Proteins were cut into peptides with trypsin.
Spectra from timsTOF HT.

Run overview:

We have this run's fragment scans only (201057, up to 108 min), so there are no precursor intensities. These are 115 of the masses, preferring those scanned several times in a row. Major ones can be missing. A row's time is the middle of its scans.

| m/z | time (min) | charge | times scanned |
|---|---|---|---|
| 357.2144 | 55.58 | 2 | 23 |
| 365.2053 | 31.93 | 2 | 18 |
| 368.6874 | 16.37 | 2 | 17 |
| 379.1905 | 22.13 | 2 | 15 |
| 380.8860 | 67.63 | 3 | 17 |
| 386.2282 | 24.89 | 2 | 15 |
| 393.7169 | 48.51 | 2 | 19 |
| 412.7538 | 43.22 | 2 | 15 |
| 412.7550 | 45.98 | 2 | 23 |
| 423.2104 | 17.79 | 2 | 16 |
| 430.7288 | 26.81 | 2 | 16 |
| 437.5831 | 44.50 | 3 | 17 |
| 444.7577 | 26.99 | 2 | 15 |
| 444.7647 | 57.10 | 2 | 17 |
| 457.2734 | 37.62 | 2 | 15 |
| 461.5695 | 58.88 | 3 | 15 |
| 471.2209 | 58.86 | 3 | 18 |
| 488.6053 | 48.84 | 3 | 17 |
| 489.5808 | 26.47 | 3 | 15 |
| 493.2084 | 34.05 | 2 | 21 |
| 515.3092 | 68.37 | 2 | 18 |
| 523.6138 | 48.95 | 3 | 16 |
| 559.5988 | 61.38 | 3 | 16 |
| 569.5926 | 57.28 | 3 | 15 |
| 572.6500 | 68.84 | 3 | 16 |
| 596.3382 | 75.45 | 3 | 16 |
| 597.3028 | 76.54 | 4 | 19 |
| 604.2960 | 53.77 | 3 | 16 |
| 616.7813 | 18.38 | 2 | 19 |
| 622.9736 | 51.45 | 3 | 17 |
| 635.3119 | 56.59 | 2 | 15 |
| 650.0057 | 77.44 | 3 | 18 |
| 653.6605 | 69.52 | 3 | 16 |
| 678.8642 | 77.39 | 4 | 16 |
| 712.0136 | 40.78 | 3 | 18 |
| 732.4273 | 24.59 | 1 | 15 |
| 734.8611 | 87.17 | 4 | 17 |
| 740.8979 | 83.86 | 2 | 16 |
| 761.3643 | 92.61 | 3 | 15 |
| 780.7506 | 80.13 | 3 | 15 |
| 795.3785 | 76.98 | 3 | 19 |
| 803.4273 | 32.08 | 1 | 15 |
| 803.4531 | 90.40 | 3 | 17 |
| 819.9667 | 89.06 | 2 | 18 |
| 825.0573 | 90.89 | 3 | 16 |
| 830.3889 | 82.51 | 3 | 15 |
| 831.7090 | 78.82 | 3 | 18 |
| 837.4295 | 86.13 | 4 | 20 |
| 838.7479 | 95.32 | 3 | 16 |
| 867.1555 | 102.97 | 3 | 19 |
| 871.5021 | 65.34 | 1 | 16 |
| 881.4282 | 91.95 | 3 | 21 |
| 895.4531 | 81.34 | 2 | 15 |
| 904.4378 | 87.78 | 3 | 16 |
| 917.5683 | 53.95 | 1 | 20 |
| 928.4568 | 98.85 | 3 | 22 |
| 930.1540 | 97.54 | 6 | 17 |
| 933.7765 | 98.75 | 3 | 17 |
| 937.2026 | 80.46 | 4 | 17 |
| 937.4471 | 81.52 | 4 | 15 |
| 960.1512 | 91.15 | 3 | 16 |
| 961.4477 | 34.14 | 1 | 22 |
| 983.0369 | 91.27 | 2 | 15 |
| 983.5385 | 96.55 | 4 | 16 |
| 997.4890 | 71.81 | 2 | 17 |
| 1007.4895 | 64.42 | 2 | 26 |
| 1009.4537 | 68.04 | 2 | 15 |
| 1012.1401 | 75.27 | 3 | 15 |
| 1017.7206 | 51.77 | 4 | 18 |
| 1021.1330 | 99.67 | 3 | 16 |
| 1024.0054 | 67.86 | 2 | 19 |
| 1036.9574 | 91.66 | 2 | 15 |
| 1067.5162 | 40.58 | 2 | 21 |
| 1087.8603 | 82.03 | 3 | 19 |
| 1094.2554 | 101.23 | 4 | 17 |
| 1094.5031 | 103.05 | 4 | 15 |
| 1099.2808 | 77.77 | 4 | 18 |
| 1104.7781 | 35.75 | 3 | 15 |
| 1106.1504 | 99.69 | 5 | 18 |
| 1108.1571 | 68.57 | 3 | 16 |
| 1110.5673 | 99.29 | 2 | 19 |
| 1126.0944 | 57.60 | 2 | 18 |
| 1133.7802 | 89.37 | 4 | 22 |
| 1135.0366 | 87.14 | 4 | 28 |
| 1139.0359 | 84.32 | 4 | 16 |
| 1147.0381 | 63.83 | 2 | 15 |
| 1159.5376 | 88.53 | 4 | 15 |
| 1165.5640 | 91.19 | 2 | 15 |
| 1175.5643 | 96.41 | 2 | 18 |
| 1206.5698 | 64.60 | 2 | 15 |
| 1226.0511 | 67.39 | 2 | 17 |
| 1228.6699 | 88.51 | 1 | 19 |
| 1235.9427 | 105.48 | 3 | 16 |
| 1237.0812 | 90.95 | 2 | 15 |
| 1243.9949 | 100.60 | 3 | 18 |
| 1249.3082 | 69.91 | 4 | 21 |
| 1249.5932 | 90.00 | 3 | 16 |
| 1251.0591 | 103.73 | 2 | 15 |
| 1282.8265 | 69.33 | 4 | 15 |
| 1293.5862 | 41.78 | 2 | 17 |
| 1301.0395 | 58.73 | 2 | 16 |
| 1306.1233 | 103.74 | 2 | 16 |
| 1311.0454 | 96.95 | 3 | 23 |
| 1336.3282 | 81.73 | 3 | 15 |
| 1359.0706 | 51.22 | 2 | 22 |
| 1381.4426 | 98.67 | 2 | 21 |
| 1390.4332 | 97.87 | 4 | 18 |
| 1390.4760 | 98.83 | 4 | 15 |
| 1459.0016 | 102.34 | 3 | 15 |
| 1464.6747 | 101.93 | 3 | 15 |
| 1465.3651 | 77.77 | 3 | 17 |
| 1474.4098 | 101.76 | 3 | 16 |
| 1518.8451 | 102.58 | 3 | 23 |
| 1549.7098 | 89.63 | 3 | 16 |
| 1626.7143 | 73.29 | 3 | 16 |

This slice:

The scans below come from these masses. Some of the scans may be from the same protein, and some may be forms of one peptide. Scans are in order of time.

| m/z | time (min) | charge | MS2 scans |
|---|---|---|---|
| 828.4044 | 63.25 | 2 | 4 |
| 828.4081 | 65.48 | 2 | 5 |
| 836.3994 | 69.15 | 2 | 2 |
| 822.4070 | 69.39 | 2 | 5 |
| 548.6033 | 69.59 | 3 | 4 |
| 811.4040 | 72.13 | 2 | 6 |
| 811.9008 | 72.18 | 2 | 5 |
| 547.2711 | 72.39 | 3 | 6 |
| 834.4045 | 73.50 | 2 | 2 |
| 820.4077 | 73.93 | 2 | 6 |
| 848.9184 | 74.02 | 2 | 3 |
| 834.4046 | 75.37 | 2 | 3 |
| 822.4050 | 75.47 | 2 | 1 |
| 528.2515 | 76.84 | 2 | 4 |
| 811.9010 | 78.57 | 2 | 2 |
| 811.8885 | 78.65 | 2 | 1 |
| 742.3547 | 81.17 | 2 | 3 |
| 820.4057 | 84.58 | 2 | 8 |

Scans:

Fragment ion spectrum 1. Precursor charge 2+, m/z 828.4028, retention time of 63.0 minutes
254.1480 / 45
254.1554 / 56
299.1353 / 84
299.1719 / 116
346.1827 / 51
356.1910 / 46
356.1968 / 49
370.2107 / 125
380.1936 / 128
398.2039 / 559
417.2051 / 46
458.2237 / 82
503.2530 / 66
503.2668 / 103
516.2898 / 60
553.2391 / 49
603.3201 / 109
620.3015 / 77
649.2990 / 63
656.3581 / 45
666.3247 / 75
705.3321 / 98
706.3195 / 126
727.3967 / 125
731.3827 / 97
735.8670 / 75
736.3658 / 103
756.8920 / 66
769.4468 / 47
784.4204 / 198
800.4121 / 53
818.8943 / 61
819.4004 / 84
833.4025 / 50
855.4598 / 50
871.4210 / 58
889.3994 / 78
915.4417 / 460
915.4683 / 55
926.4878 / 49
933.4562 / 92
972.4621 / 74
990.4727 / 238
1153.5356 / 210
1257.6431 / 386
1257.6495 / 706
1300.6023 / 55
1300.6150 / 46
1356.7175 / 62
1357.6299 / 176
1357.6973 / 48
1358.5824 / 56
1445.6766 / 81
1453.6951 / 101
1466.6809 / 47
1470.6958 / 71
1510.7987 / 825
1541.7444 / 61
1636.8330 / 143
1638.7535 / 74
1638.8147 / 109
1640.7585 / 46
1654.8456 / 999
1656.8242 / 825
Peptide matches:
#1 NAIGFYGW[+15.9949]QSGLGNR: 90%
Source protein: Capsid and scaffold protein (A0A6M4B771, Pseudomonas phage Epa15)
Interpreted peaks:
b3	299.1719
y3	346.1827
b4	356.1910
y8-H2O 2+	458.2237
b5	503.2668
y5	516.2898
y6	603.3201
b6-NH3	649.2990
b6	666.3247
b7-H2O	705.3321
b7-NH3	706.3195
y7	731.3827
y13 2+	735.8670
y13 2+ iso1	736.3658
prec-H2O 2+	819.4004
y8-H2O	915.4417
y8	933.4562
y9-H2O	972.4621
y9	990.4727
y10	1153.5356
y11	1300.6023
y12	1357.6299
y13-NH3	1453.6951
y13	1470.6958
y14	1541.7444

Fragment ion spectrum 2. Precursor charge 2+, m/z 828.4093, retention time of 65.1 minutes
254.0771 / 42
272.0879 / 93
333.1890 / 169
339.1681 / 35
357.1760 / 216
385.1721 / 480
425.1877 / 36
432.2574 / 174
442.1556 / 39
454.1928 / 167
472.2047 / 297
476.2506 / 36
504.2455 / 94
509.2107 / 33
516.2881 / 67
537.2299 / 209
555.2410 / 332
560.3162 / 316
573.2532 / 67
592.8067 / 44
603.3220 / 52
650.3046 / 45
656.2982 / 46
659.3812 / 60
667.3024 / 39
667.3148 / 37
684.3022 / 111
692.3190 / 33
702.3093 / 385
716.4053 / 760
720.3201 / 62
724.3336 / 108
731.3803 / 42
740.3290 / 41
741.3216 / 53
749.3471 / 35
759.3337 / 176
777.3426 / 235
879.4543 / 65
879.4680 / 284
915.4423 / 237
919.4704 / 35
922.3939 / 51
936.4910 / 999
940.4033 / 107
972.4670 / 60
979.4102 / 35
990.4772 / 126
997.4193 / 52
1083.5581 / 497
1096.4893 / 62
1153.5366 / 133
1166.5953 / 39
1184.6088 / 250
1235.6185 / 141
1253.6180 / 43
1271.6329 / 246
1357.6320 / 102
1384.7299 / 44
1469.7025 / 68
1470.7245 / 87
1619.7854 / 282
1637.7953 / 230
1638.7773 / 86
Peptide matches:
#1 NAIGFYGW[+15.9949]QSGLGNR: 40%
Source protein: Capsid and scaffold protein (A0A6M4B771, Pseudomonas phage Epa15), if the peptide is right
Interpreted peaks:
b4-NH3	339.1681
y5	516.2881
y6	603.3220
y7	731.3803
y8-H2O	915.4423
y9-H2O	972.4670
y9	990.4772
y10	1153.5366
y12	1357.6320
y13	1470.7245

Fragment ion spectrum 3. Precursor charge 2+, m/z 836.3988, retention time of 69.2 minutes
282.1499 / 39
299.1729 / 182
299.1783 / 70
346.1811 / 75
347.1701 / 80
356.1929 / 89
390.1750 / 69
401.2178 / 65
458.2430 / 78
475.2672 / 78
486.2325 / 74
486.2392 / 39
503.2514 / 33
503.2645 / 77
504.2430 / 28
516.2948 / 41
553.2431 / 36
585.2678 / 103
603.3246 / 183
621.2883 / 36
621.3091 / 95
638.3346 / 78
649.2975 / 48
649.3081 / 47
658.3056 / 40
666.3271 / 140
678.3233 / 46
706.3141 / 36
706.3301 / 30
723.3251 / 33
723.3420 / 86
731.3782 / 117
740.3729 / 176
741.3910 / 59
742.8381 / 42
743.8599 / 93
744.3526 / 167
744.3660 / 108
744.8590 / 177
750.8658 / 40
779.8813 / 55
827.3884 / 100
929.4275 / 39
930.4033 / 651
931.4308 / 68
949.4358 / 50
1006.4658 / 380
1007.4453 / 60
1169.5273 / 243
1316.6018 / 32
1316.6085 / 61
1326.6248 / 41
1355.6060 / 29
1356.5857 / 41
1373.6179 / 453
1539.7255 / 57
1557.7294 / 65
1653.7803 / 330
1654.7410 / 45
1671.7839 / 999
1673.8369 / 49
Against scan 1, the neutral mass is about 15.99 Da heavier. Shared peaks include scan 1's b3, b4, b5, b6, y3, y5, y6 and y7. Shifted by that mass: that scan's y8 to 949.4358, y9 to 1006.4658, y10 to 1169.5273, y11 to 1316.6018, y12 to 1373.6179.
Peptide matches:
#1 NAIGFYGW[+31.9898]QSGLGNR: 90%
Source protein: Capsid and scaffold protein (A0A6M4B771, Pseudomonas phage Epa15)
Interpreted peaks:
b3-NH3	282.1499
b3	299.1729
y3	346.1811
b4	356.1929
a5	475.2672
b5-NH3	486.2325
b5	503.2645
y5	516.2948
y10 2+	585.2678
y6	603.3246
b6-NH3	649.2975
b6	666.3271
y12-H2O 2+	678.3233
b7-NH3	706.3141
b7	723.3420
y7	731.3782
y13 2+	743.8599
y13 2+ iso1	744.3660
prec-H2O 2+	827.3884
y8-H2O	931.4308
y8	949.4358
y9	1006.4658
y10	1169.5273
y11	1316.6018
b12	1326.6248
y12-H2O	1355.6060
y12-NH3	1356.5857
y12	1373.6179
y14-H2O	1539.7255
y14	1557.7294
prec	1671.7839

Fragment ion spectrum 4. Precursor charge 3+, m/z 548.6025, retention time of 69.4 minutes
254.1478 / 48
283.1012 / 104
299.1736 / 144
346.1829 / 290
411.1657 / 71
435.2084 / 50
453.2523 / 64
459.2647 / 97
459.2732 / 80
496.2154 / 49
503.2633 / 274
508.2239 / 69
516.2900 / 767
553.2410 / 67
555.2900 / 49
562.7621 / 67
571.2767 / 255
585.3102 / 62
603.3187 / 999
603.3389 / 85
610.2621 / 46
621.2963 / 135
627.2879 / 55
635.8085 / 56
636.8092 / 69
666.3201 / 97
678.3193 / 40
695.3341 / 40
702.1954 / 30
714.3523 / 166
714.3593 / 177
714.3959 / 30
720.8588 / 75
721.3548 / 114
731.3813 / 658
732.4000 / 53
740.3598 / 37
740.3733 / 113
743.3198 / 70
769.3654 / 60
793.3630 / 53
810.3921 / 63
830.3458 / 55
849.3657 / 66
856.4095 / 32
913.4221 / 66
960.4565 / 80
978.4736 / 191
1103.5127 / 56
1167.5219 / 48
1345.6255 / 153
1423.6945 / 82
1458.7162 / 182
Compared with scan 1, the neutral mass is about 12.01 Da lighter. Shared peaks include that scan's b3, b5, b6, y3, y5, y6 and y7. Shifted by that mass: that scan's y9 to 978.4736, y12 to 1345.6255, y13 to 1458.7162.
Peptide matches:
#1 NAIGFYGW[+3.9949]QSGLGNR: 90%
Source protein: Capsid and scaffold protein (A0A6M4B771, Pseudomonas phage Epa15)
Interpreted peaks:
b3	299.1736
y3	346.1829
int. YGW[+3.9949]	411.1657
y4	459.2647
b5	503.2633
y5	516.2900
y10-NH3 2+	562.7621
y10 2+	571.2767
y6-H2O	585.3102
y6	603.3187
y11-H2O 2+	635.8085
b6	666.3201
y7-NH3	714.3523
y13-H2O 2+	720.8588
y13-NH3 2+	721.3548
y7	731.3813
b8	913.4221
y9-H2O	960.4565
y9	978.4736
b11-H2O	1167.5219
y12	1345.6255
y13	1458.7162

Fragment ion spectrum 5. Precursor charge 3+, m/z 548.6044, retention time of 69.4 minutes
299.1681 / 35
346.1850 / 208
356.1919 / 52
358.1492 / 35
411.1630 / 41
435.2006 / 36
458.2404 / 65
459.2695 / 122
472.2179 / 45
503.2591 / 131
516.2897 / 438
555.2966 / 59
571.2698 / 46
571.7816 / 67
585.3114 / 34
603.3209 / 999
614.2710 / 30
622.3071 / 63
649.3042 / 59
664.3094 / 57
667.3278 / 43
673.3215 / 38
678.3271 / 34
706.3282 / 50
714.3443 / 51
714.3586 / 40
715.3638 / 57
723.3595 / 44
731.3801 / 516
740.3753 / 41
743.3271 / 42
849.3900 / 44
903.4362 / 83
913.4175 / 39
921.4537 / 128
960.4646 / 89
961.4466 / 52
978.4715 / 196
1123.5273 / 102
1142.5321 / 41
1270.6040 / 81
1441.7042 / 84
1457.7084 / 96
The same precursor as scan 4 and at about the same time. Recurring here: that scan's b8, y3, y4, y5, y6, y7, y9 and y10 2+.
Peptide matches:
#1 NAIGFYGW[+3.9949]QSGLGNR: 90%
Source protein: Capsid and scaffold protein (A0A6M4B771, Pseudomonas phage Epa15)
Interpreted peaks:
b3	299.1681
y3	346.1850
b4	356.1919
int. YGW[+3.9949]	411.1630
y4	459.2695
b5	503.2591
y5	516.2897
y10 2+	571.2698
y6-H2O	585.3114
y6	603.3209
b6-NH3	649.3042
y12-H2O 2+	664.3094
y12 2+	673.3215
b7-NH3	706.3282
y7-NH3	714.3586
b7	723.3595
y7	731.3801
y8-H2O	903.4362
b8	913.4175
y8	921.4537
y9-H2O	960.4646
y9-NH3	961.4466
y9	978.4715
y10-H2O	1123.5273
y11-H2O	1270.6040
y13-NH3	1441.7042

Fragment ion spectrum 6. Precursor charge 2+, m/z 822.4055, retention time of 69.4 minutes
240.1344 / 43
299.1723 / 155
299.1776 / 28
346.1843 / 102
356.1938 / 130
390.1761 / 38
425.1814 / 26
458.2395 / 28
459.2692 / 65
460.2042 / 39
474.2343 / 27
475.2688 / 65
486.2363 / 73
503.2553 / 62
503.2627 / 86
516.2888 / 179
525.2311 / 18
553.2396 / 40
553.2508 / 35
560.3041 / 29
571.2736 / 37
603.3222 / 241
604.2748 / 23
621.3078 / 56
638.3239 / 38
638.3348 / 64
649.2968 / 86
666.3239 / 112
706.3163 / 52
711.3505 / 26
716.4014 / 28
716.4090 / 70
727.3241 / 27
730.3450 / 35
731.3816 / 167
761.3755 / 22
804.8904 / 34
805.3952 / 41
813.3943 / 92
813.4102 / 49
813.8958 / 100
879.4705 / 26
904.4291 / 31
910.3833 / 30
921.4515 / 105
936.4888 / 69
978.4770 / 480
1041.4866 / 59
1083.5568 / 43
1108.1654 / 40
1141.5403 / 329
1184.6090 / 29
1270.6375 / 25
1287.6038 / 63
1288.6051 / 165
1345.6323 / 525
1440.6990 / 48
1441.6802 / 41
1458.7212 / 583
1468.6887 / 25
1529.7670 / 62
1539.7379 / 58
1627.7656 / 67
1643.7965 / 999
The same neutral mass as scan 5, at another charge and at about the same time. Shared peaks include that scan's y3, y4, y5, y6, y7, y8, y9 and y10 2+.
Peptide matches:
#1 NAIGFYGW[+3.9949]QSGLGNR: 90%
Source protein: Capsid and scaffold protein (A0A6M4B771, Pseudomonas phage Epa15)
Interpreted peaks:
b3	299.1723
y3	346.1843
b4	356.1938
int. GFYG	425.1814
y4	459.2692
a5	475.2688
b5-NH3	486.2363
b5	503.2627
y5	516.2888
y10 2+	571.2736
y6	603.3222
a6	638.3348
b6-NH3	649.2968
b6	666.3239
b7-NH3	706.3163
y7	731.3816
prec-H2O 2+	813.3943
prec-NH3 2+	813.8958
y8-NH3	904.4291
y8	921.4515
y9	978.4770
b9	1041.4866
y10	1141.5403
y11	1288.6051
y12	1345.6323
y13-H2O	1440.6990
y13-NH3	1441.6802
y13	1458.7212
y14	1529.7670
prec	1643.7965

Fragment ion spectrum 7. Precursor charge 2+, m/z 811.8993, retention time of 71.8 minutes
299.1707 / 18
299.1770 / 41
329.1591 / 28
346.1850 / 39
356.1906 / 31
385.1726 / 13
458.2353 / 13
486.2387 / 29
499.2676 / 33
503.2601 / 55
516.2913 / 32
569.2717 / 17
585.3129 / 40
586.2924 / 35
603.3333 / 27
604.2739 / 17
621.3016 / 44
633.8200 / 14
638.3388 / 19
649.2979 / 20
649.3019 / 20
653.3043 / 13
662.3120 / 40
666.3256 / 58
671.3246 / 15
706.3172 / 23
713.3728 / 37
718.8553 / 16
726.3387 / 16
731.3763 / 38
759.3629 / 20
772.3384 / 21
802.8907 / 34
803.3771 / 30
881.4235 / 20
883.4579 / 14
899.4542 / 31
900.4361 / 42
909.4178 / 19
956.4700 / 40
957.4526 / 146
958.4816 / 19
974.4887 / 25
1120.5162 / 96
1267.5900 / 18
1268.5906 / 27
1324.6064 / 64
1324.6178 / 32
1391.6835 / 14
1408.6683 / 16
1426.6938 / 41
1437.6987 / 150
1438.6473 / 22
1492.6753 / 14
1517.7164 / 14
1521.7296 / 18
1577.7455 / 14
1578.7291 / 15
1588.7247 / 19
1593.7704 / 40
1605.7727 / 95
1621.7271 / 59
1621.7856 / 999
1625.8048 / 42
Peptide matches: no peptide assigned

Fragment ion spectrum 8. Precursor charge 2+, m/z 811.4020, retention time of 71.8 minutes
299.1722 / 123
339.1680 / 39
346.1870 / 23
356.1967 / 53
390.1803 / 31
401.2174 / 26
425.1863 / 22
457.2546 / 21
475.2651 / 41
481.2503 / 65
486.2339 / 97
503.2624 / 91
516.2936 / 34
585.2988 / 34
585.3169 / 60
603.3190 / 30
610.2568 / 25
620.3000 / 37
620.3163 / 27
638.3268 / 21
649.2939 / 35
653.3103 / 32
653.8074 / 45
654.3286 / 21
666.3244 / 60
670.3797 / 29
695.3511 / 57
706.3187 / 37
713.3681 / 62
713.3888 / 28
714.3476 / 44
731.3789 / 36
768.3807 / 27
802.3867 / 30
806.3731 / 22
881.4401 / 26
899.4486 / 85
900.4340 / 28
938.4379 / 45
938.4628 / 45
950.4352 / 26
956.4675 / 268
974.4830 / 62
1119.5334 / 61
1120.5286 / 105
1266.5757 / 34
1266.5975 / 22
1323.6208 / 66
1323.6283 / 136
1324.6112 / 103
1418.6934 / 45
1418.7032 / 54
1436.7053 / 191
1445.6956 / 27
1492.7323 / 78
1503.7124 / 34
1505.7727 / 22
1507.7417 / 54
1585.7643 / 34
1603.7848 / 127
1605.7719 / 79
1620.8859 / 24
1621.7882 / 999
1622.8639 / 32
Peptide matches: unidentified

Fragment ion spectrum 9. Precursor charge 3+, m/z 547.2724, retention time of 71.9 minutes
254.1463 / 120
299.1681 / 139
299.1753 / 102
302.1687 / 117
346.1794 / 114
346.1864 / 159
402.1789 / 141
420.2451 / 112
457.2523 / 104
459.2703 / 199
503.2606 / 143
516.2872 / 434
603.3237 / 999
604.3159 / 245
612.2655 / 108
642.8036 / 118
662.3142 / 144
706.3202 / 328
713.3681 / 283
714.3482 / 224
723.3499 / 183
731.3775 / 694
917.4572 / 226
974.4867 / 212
Against scan 4, the neutral mass is about 3.99 Da lighter. The peaks in common include that scan's b3, b5, y3, y4, y5, y6 and y7. Shifted by that mass: that scan's y9 to 974.4867.
Peptide matches:
#1 NAIGFYGWQSGLGNR: 99%
Source protein: Capsid and scaffold protein (A0A6M4B771, Pseudomonas phage Epa15)
Interpreted peaks:
b3	299.1681
y6 2+	302.1687
y3	346.1864
int. WQS	402.1789
y4	459.2703
b5	503.2606
y5	516.2872
y6	603.3237
y11 2+	642.8036
y12-H2O 2+	662.3142
b7-NH3	706.3202
y7-H2O	713.3681
y7-NH3	714.3482
b7	723.3499
y7	731.3775
y8	917.4572
y9	974.4867

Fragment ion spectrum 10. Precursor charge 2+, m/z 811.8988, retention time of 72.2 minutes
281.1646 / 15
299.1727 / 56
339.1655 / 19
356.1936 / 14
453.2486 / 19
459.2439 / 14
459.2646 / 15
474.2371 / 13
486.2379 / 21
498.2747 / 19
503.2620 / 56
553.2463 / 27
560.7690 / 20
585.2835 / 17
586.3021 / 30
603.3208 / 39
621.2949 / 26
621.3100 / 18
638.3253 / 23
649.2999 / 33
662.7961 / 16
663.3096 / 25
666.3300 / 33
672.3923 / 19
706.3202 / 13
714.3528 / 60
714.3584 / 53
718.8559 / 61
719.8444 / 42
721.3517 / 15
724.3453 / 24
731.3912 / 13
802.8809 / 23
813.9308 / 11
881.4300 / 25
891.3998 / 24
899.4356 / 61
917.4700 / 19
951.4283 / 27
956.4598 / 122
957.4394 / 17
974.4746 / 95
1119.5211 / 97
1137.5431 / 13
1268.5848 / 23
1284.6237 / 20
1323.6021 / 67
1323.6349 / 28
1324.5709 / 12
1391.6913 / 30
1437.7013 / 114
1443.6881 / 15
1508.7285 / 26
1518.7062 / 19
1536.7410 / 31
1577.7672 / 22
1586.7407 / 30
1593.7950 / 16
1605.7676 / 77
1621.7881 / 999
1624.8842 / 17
Peptide matches: no confident match

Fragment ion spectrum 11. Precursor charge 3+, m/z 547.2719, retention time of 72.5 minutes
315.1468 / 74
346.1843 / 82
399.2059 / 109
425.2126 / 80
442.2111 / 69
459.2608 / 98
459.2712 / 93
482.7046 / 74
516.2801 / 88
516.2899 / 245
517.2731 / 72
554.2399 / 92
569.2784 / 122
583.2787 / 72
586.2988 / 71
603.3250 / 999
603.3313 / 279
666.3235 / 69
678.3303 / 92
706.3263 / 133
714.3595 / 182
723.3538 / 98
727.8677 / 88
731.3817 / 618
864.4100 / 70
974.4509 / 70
The same precursor as scan 9. Shared peaks include that scan's b7, y3, y4, y5, y6 and y7.
Peptide matches:
#1 NAIGFYGWQSGLGNR: 99%
Source protein: Capsid and scaffold protein (A0A6M4B771, Pseudomonas phage Epa15)
Interpreted peaks:
int. WQ	315.1468
y3	346.1843
y4	459.2712
y5	516.2899
int. FYGW	554.2399
y10 2+	569.2784
y6-NH3	586.2988
y6	603.3250
b6	666.3235
b7-NH3	706.3263
y7-NH3	714.3595
b7	723.3538
y13 2+	727.8677
y7	731.3817

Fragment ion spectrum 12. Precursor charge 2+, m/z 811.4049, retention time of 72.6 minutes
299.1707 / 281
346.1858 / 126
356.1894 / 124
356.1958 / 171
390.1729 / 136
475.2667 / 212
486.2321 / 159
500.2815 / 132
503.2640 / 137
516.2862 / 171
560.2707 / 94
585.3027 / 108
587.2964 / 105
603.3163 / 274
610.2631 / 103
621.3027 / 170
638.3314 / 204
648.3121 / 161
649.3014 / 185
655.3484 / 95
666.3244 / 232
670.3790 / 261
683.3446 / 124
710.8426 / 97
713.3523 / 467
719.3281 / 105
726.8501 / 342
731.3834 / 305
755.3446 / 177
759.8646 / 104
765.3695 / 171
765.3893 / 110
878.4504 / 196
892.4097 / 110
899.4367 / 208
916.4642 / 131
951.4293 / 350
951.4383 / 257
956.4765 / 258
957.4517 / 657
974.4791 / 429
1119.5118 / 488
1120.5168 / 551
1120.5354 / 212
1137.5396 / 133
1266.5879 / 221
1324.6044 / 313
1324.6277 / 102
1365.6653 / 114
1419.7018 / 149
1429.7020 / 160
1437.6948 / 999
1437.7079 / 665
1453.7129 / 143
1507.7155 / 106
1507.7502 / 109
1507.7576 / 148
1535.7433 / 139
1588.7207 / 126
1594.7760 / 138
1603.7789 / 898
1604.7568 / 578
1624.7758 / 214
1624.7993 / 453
Peptide matches: unassigned

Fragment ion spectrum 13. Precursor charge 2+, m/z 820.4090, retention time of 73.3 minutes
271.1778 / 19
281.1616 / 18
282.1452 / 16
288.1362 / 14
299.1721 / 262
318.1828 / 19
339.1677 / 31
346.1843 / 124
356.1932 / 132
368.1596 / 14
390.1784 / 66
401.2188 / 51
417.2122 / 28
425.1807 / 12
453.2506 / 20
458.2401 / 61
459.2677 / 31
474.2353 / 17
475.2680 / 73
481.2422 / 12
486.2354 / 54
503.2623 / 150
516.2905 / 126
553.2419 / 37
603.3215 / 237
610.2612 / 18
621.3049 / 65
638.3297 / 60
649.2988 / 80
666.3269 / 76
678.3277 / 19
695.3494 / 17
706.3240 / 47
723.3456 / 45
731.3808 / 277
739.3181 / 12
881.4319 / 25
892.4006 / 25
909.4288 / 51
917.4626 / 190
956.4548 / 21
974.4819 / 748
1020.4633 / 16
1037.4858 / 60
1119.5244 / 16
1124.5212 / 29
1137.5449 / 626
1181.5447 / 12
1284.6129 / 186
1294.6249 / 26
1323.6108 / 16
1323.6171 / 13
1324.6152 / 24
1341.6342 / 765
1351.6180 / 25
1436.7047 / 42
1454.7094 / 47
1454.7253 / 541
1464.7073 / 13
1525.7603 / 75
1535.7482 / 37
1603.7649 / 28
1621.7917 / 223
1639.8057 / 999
The same neutral mass as scan 9, at another charge. Shared peaks include scan 9's b7, y3, y4, y5, y6, y7, y8 and y9.
Peptide matches:
#1 NAIGFYGWQSGLGNR: 99%
Source protein: Capsid and scaffold protein (A0A6M4B771, Pseudomonas phage Epa15)
Interpreted peaks:
a3	271.1778
b3-H2O	281.1616
b3-NH3	282.1452
b3	299.1721
int. IGF	318.1828
b4-NH3	339.1677
y3	346.1843
b4	356.1932
int. GFY	368.1596
int. GFYG	425.1807
y4	459.2677
a5	475.2680
int. IGFY	481.2422
b5-NH3	486.2354
b5	503.2623
y5	516.2905
y6	603.3215
a6	638.3297
b6-NH3	649.2988
b6	666.3269
a7	695.3494
b7-NH3	706.3240
b7	723.3456
y7	731.3808
a8	881.4319
b8-NH3	892.4006
b8	909.4288
y8	917.4626
y9	974.4819
b9-NH3	1020.4633
b9	1037.4858
b10	1124.5212
y10	1137.5449
b11	1181.5447
y11	1284.6129
b12	1294.6249
y12-H2O	1323.6171
y12-NH3	1324.6152
y12	1341.6342
y13-H2O	1436.7047
y13	1454.7253
y14	1525.7603
prec	1639.8057

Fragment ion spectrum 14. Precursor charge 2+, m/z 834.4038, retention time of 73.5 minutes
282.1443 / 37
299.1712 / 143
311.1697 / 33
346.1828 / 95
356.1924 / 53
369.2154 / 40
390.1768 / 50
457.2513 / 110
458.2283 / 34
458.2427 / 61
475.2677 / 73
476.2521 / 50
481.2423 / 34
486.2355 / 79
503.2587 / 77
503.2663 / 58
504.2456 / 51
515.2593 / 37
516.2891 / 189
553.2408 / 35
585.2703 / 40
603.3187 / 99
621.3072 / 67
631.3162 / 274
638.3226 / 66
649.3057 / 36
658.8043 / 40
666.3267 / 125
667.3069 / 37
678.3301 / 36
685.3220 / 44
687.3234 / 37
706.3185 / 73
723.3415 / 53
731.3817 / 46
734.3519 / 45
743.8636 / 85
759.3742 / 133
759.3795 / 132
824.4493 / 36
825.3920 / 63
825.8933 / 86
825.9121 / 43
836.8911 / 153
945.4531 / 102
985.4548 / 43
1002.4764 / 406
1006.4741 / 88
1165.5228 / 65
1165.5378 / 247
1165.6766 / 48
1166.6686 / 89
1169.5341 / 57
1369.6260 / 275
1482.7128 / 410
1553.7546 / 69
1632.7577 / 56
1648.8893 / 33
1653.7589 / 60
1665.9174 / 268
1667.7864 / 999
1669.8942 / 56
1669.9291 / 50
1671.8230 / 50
Against scan 13, this peptide measures about 27.99 Da heavier. Shared peaks include scan 13's b3, b4, b5, b6, b7, y3 and y5. Shifted by that mass: that scan's y6 to 631.3162, y7 to 759.3742, y8 to 945.4531, y9 to 1002.4764, y10 to 1165.5378.
Peptide matches:
#1 NAIGFYGWQS[+27.9949]GLGNR: 90%
Source protein: Capsid and scaffold protein (A0A6M4B771, Pseudomonas phage Epa15)
Interpreted peaks:
b3-NH3	282.1443
b3	299.1712
y3	346.1828
b4	356.1924
a5	475.2677
int. IGFY	481.2423
b5-NH3	486.2355
b5	503.2587
y5	516.2891
y6	631.3162
b6	666.3267
y12 2+	685.3220
b7-NH3	706.3185
b7	723.3415
y7	759.3742
prec-H2O 2+	825.3920
prec-NH3 2+	825.8933
y8	945.4531
y9-NH3	985.4548
y9	1002.4764
y10	1165.5378
y12	1369.6260
y13	1482.7128
y14	1553.7546
prec	1667.7864

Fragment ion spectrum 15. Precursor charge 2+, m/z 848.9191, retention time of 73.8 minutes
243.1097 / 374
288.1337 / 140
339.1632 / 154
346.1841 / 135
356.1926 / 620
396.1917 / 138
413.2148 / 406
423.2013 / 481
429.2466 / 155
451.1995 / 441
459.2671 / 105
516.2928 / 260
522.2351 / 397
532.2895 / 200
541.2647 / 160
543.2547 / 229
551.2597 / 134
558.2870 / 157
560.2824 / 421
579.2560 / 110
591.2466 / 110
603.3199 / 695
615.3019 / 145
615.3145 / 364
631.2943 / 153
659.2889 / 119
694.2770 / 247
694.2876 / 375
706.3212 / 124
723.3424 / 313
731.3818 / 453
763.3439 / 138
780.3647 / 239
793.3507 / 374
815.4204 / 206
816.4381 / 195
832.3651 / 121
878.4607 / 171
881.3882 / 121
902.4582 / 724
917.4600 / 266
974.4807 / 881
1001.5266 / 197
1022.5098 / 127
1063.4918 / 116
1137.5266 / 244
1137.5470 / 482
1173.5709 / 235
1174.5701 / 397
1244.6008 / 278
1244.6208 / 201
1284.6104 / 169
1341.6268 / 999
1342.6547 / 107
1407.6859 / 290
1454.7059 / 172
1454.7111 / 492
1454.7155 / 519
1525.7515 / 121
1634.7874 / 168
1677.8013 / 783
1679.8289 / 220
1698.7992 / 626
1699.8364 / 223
Compared with scan 13, the neutral mass is about 57.02 Da heavier. Shared peaks include scan 13's y7, y8, y9, y10, y11, y12, y13 and y14. Shifted by that mass: scan 13's b3 to 356.1926, b4 to 413.2148, b5 to 560.2824, b6 to 723.3424, b7 to 780.3647.
Peptide matches:
#1 [+57.0215]-NAIGFYGWQSGLGNR: 80%
Source protein: Capsid and scaffold protein (A0A6M4B771, Pseudomonas phage Epa15), if the peptide is right
Interpreted peaks:
b2	243.1097
b3-NH3	339.1632
y3	346.1841
b3	356.1926
b4-NH3	396.1917
b4	413.2148
y4	459.2671
y5	516.2928
a5	532.2895
b5-NH3	543.2547
b5	560.2824
y6	603.3199
b6-NH3	706.3212
b6	723.3424
y7	731.3818
b7-NH3	763.3439
b7	780.3647
y8	917.4600
y9	974.4807
y10	1137.5470
y11	1284.6104
y12	1341.6268
y13	1454.7155
y14	1525.7515

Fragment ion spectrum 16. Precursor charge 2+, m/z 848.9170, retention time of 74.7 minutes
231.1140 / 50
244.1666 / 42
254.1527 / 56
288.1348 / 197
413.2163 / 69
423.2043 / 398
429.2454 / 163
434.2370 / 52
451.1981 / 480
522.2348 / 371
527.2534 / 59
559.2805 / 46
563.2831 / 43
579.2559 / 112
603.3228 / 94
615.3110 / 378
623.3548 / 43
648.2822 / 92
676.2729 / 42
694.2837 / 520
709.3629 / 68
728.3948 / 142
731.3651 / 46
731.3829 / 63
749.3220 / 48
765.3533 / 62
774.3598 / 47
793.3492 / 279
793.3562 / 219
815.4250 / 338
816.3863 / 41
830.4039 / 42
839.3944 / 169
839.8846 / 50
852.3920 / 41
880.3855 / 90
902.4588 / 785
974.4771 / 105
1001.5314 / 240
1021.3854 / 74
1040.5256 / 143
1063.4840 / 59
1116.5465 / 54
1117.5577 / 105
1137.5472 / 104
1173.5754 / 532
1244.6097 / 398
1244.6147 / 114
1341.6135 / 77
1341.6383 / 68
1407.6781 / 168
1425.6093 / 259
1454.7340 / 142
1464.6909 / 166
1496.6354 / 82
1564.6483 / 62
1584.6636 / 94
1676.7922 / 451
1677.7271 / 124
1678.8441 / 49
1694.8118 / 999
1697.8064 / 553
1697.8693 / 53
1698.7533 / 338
Peptide matches:
#1 [+57.0215]-NAIGFYGWQSGLGNR: 40%
Source protein: Capsid and scaffold protein (A0A6M4B771, Pseudomonas phage Epa15), if the peptide is right
Interpreted peaks:
b4	413.2163
y6	603.3228
y7	731.3829
y9	974.4771
y10	1137.5472
y12	1341.6383
y13	1454.7340

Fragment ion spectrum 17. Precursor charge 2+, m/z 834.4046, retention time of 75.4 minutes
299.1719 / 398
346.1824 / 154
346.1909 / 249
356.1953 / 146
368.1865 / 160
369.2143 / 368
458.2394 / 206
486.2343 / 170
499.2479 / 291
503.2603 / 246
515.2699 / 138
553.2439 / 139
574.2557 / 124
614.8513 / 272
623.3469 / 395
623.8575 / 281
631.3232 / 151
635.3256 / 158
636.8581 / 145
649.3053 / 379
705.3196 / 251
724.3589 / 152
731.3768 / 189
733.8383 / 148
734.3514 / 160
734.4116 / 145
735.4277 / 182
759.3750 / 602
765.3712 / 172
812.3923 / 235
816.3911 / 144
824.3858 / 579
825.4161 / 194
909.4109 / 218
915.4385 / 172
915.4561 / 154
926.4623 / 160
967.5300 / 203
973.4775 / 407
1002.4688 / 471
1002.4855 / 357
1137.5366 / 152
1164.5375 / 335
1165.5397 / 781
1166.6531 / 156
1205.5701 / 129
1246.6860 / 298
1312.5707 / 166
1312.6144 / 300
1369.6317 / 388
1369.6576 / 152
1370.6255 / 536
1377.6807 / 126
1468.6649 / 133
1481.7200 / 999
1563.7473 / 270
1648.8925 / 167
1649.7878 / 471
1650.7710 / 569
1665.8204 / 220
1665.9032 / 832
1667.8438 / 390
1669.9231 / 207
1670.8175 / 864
The same precursor as scan 14, but 2 min later. Recurring here: scan 14's b4, b5, y3, y6, y7, y9, y10 and y12.
Peptide matches:
#1 NAIGFYGWQS[+27.9949]GLGNR: 85%
Source protein: Capsid and scaffold protein (A0A6M4B771, Pseudomonas phage Epa15)
Interpreted peaks:
b3	299.1719
y3	346.1824
b4	356.1953
b5-NH3	486.2343
b5	503.2603
y6	631.3232
b6-NH3	649.3053
y7	759.3750
b8	909.4109
y9	1002.4688
y10	1165.5397
y11	1312.6144
y12	1369.6317
y12 iso1	1370.6255

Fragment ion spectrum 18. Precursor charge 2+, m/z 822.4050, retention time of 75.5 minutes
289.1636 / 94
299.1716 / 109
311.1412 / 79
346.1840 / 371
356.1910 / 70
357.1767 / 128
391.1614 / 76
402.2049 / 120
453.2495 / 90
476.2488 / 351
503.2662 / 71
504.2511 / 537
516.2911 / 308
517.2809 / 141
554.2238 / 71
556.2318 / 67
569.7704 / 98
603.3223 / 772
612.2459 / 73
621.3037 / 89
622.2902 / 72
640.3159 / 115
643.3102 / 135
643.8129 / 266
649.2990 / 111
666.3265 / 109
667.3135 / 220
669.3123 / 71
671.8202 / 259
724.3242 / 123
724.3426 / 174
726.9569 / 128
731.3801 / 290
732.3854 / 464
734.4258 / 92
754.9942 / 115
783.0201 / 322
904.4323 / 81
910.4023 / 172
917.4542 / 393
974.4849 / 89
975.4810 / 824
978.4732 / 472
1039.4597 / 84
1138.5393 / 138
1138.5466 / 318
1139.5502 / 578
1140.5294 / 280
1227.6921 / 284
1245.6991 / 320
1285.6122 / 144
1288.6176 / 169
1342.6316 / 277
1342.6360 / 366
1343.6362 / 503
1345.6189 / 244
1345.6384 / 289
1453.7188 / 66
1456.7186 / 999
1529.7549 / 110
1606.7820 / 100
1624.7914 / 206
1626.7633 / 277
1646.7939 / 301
Same precursor as scan 6, but 6 min later. Recurring here: scan 6's y3, y5, y6, y7, y9, y11, y12 and y14.
Peptide matches:
#1 NAIGFYGW[+3.9949]QSGLGNR: 75%
Source protein: Capsid and scaffold protein (A0A6M4B771, Pseudomonas phage Epa15), if the peptide is right
Interpreted peaks:
y2	289.1636
b3	299.1716
y3	346.1840
b4	356.1910
b5	503.2662
y5	516.2911
y6	603.3223
b6-NH3	649.2990
b6	666.3265
y7	731.3801
y8-NH3	904.4323
y9	978.4732
y11	1288.6176
y12	1345.6189
y14	1529.7549

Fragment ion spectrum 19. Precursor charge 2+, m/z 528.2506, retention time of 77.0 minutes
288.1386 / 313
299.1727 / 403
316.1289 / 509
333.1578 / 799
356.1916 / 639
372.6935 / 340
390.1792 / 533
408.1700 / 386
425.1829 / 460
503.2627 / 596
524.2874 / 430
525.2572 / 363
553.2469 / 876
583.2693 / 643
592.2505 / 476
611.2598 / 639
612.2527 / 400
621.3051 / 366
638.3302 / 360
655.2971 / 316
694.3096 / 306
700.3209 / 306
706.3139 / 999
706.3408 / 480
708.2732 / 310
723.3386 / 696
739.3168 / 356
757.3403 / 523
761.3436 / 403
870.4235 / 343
Compared with scan 9, the neutral mass is about 584.31 Da lighter. Shared peaks include that scan's b3, b5 and b7. Moved by the same mass: that scan's y8 to 333.1578 (y2 here), y9 to 390.1792 (y3 here).
Peptide matches:
#1 NAIGFYGWQ: 99%
Source protein: Capsid and scaffold protein (A0A6M4B771, Pseudomonas phage Epa15)
Interpreted peaks:
b3	299.1727
y2-NH3	316.1289
y2	333.1578
b4	356.1916
y3	390.1792
int. GFYG	425.1829
b5	503.2627
y4	553.2469
y5	700.3209
b7-NH3	706.3139
b7	723.3386
y6	757.3403
y7	870.4235

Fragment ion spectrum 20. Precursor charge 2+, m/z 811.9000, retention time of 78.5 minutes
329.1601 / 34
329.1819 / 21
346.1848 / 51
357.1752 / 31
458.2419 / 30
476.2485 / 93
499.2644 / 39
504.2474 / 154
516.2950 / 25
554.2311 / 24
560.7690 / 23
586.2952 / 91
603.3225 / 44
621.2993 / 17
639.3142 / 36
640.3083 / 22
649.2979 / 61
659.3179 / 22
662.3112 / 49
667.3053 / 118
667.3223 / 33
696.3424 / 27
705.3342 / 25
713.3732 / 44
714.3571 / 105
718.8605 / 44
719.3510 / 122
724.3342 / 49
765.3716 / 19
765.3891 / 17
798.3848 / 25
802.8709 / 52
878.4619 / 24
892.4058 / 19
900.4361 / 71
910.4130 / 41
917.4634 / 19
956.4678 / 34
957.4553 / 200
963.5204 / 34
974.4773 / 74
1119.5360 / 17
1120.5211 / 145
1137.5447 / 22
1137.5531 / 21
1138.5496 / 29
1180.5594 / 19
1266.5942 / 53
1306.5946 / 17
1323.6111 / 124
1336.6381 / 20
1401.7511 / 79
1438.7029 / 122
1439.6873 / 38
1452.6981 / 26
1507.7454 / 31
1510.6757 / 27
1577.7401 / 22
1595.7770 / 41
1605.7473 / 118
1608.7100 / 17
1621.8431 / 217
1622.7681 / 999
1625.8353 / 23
Peptide matches:
#1 NAIGFYGWQ[-17.0265]SGLGNR: 30%
Source protein: Capsid and scaffold protein (A0A6M4B771, Pseudomonas phage Epa15), if the peptide is right
Interpreted peaks:
y3-NH3	329.1601
y3	346.1848
y5-NH3	499.2644
y5	516.2950
y10 2+	560.7690
y6-NH3	586.2952
y6	603.3225
b6-NH3	649.2979
y7-H2O	696.3424
b7-H2O	705.3342
y7	714.3571
y13 2+	719.3510
b8-NH3	892.4058
y8	900.4361
y9	957.4553
y10	1120.5211
y12-H2O	1306.5946
prec	1622.7681

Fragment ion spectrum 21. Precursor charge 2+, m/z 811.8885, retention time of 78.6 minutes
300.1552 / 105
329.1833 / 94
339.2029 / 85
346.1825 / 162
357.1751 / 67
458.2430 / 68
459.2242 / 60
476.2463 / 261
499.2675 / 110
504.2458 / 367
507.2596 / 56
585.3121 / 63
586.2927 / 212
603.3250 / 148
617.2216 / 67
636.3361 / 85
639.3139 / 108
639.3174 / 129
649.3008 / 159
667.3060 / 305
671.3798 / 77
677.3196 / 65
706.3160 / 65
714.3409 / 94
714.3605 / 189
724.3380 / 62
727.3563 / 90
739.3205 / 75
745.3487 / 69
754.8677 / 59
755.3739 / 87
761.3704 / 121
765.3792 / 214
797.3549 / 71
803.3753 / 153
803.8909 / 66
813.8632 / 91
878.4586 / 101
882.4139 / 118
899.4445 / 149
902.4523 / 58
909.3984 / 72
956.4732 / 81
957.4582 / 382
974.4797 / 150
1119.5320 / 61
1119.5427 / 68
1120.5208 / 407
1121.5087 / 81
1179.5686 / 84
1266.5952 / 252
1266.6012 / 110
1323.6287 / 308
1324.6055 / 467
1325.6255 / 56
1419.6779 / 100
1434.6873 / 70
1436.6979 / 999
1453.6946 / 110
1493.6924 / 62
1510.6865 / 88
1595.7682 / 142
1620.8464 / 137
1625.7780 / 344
Peptide matches: unidentified

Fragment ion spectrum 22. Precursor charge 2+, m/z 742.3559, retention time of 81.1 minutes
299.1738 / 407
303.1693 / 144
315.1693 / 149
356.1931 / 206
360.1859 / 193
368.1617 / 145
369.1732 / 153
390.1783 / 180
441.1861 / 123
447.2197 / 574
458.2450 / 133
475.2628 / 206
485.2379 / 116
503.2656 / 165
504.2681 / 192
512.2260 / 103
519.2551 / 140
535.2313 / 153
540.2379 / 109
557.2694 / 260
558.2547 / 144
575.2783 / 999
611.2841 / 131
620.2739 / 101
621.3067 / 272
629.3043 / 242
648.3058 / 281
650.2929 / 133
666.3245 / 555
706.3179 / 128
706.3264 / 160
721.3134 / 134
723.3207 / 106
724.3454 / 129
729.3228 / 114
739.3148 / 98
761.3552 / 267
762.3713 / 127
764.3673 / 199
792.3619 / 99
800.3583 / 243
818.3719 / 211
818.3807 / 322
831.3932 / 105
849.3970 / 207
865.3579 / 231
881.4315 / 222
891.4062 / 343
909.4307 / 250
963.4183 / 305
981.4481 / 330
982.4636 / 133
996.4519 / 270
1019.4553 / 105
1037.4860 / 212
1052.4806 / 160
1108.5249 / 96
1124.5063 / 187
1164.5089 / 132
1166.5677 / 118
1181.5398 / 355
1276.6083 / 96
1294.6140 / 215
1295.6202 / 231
Compared with scan 11, this peptide measures about 156.10 Da lighter. Recurring here: that scan's b6. Moved by the same mass: that scan's y4 to 303.1693 (y3 here), y5 to 360.1859 (y4 here), y6 to 447.2197 (y5 here), y7 to 575.2783 (y6 here).
Peptide matches:
#1 NAIGFYGWQSGLGN: 99%
Source protein: Capsid and scaffold protein (A0A6M4B771, Pseudomonas phage Epa15)
Interpreted peaks:
b3	299.1738
y3	303.1693
int. SGLG	315.1693
b4	356.1931
y4	360.1859
int. GFY	368.1617
y5	447.2197
b5	503.2656
int. YGWQ	535.2313
y6-H2O	557.2694
y6-NH3	558.2547
y6	575.2783
b6-H2O	648.3058
b6	666.3245
b7-NH3	706.3179
y7	761.3552
y8-H2O	800.3583
y8	818.3807
a8	881.4315
b8-H2O	891.4062
b8	909.4307
y9-H2O	963.4183
y9	981.4481
b9-H2O	1019.4553
b9	1037.4860
b10	1124.5063
b11-NH3	1164.5089
b11	1181.5398
b12-H2O	1276.6083
b12	1294.6140
b12 iso1	1295.6202

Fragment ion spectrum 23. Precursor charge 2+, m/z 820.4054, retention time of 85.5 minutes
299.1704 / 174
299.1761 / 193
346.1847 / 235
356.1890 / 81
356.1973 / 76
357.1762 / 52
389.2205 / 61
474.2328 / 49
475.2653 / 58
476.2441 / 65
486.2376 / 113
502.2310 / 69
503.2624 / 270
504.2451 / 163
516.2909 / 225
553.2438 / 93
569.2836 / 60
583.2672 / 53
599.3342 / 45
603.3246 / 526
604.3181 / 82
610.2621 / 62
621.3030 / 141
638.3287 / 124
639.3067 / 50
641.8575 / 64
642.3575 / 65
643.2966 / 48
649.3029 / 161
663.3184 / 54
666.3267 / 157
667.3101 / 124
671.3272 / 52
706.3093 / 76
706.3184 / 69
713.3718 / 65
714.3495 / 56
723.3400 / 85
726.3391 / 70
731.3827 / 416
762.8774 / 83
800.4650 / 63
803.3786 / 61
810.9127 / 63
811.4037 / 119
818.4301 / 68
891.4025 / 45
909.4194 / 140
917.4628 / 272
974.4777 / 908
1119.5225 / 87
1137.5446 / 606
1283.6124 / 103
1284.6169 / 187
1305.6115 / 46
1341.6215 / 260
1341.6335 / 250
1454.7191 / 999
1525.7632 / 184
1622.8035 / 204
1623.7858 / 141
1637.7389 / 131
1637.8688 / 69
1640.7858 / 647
Same neutral mass as scan 9, at another charge, but 14 min later. The peaks in common include scan 9's b5, b7, y3, y5, y6, y7, y8 and y9.
Peptide matches:
#1 NAIGFYGWQSGLGNR: 99%
Source protein: Capsid and scaffold protein (A0A6M4B771, Pseudomonas phage Epa15)
Interpreted peaks:
b3	299.1704
y3	346.1847
b4	356.1890
int. AIGF	389.2205
a5	475.2653
b5-NH3	486.2376
b5	503.2624
y5	516.2909
y10 2+	569.2836
y6	603.3246
a6	638.3287
b6-NH3	649.3029
b6	666.3267
y12 2+	671.3272
b7-NH3	706.3184
y7-H2O	713.3718
y7-NH3	714.3495
b7	723.3400
y7	731.3827
prec-H2O 2+	811.4037
b8	909.4194
y8	917.4628
y9	974.4777
y10-H2O	1119.5225
y10	1137.5446
y11	1284.6169
y12	1341.6335
y13	1454.7191
y14	1525.7632

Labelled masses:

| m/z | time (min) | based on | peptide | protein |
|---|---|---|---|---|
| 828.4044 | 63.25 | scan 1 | NAIGFYGW[+15.9949]QSGLGNR | Capsid and scaffold protein (A0A6M4B771) |
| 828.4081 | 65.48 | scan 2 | NAIGFYGW[+15.9949]QSGLGNR (only a guess) | Capsid and scaffold protein (A0A6M4B771), if the peptide is right |
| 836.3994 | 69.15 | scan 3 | NAIGFYGW[+31.9898]QSGLGNR | Capsid and scaffold protein (A0A6M4B771) |
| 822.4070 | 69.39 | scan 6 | NAIGFYGW[+3.9949]QSGLGNR | Capsid and scaffold protein (A0A6M4B771) |
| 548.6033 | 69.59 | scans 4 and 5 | NAIGFYGW[+3.9949]QSGLGNR | Capsid and scaffold protein (A0A6M4B771) |
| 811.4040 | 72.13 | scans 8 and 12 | unlabelled | - |
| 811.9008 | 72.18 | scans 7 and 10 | unlabelled | - |
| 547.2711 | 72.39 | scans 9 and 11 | NAIGFYGWQSGLGNR | Capsid and scaffold protein (A0A6M4B771) |
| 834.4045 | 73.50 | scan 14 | NAIGFYGWQS[+27.9949]GLGNR | Capsid and scaffold protein (A0A6M4B771) |
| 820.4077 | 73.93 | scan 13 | NAIGFYGWQSGLGNR | Capsid and scaffold protein (A0A6M4B771) |
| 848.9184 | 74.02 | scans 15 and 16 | [+57.0215]-NAIGFYGWQSGLGNR (uncertain) | Capsid and scaffold protein (A0A6M4B771), if the peptide is right |
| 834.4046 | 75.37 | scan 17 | NAIGFYGWQS[+27.9949]GLGNR | Capsid and scaffold protein (A0A6M4B771) |
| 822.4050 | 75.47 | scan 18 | NAIGFYGW[+3.9949]QSGLGNR (uncertain) | Capsid and scaffold protein (A0A6M4B771), if the peptide is right |
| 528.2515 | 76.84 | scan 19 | NAIGFYGWQ | Capsid and scaffold protein (A0A6M4B771) |
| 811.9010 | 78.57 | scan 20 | NAIGFYGWQ[-17.0265]SGLGNR (only a guess) | Capsid and scaffold protein (A0A6M4B771), if the peptide is right |
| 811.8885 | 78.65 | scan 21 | unlabelled | - |
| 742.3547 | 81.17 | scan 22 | NAIGFYGWQSGLGN | Capsid and scaffold protein (A0A6M4B771) |
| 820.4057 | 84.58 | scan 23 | NAIGFYGWQSGLGNR | Capsid and scaffold protein (A0A6M4B771) |

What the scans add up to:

- Scans 1, 3, 4, 5, 6, 9, 11, 13, 14, 17, 19, 22 and 23: 3 peptides of Capsid and scaffold protein (A0A6M4B771, Pseudomonas phage Epa15). These scans cover residues 192-206 of its 382 residues. Scans 2, 15, 16, 18 and 20 may belong here too.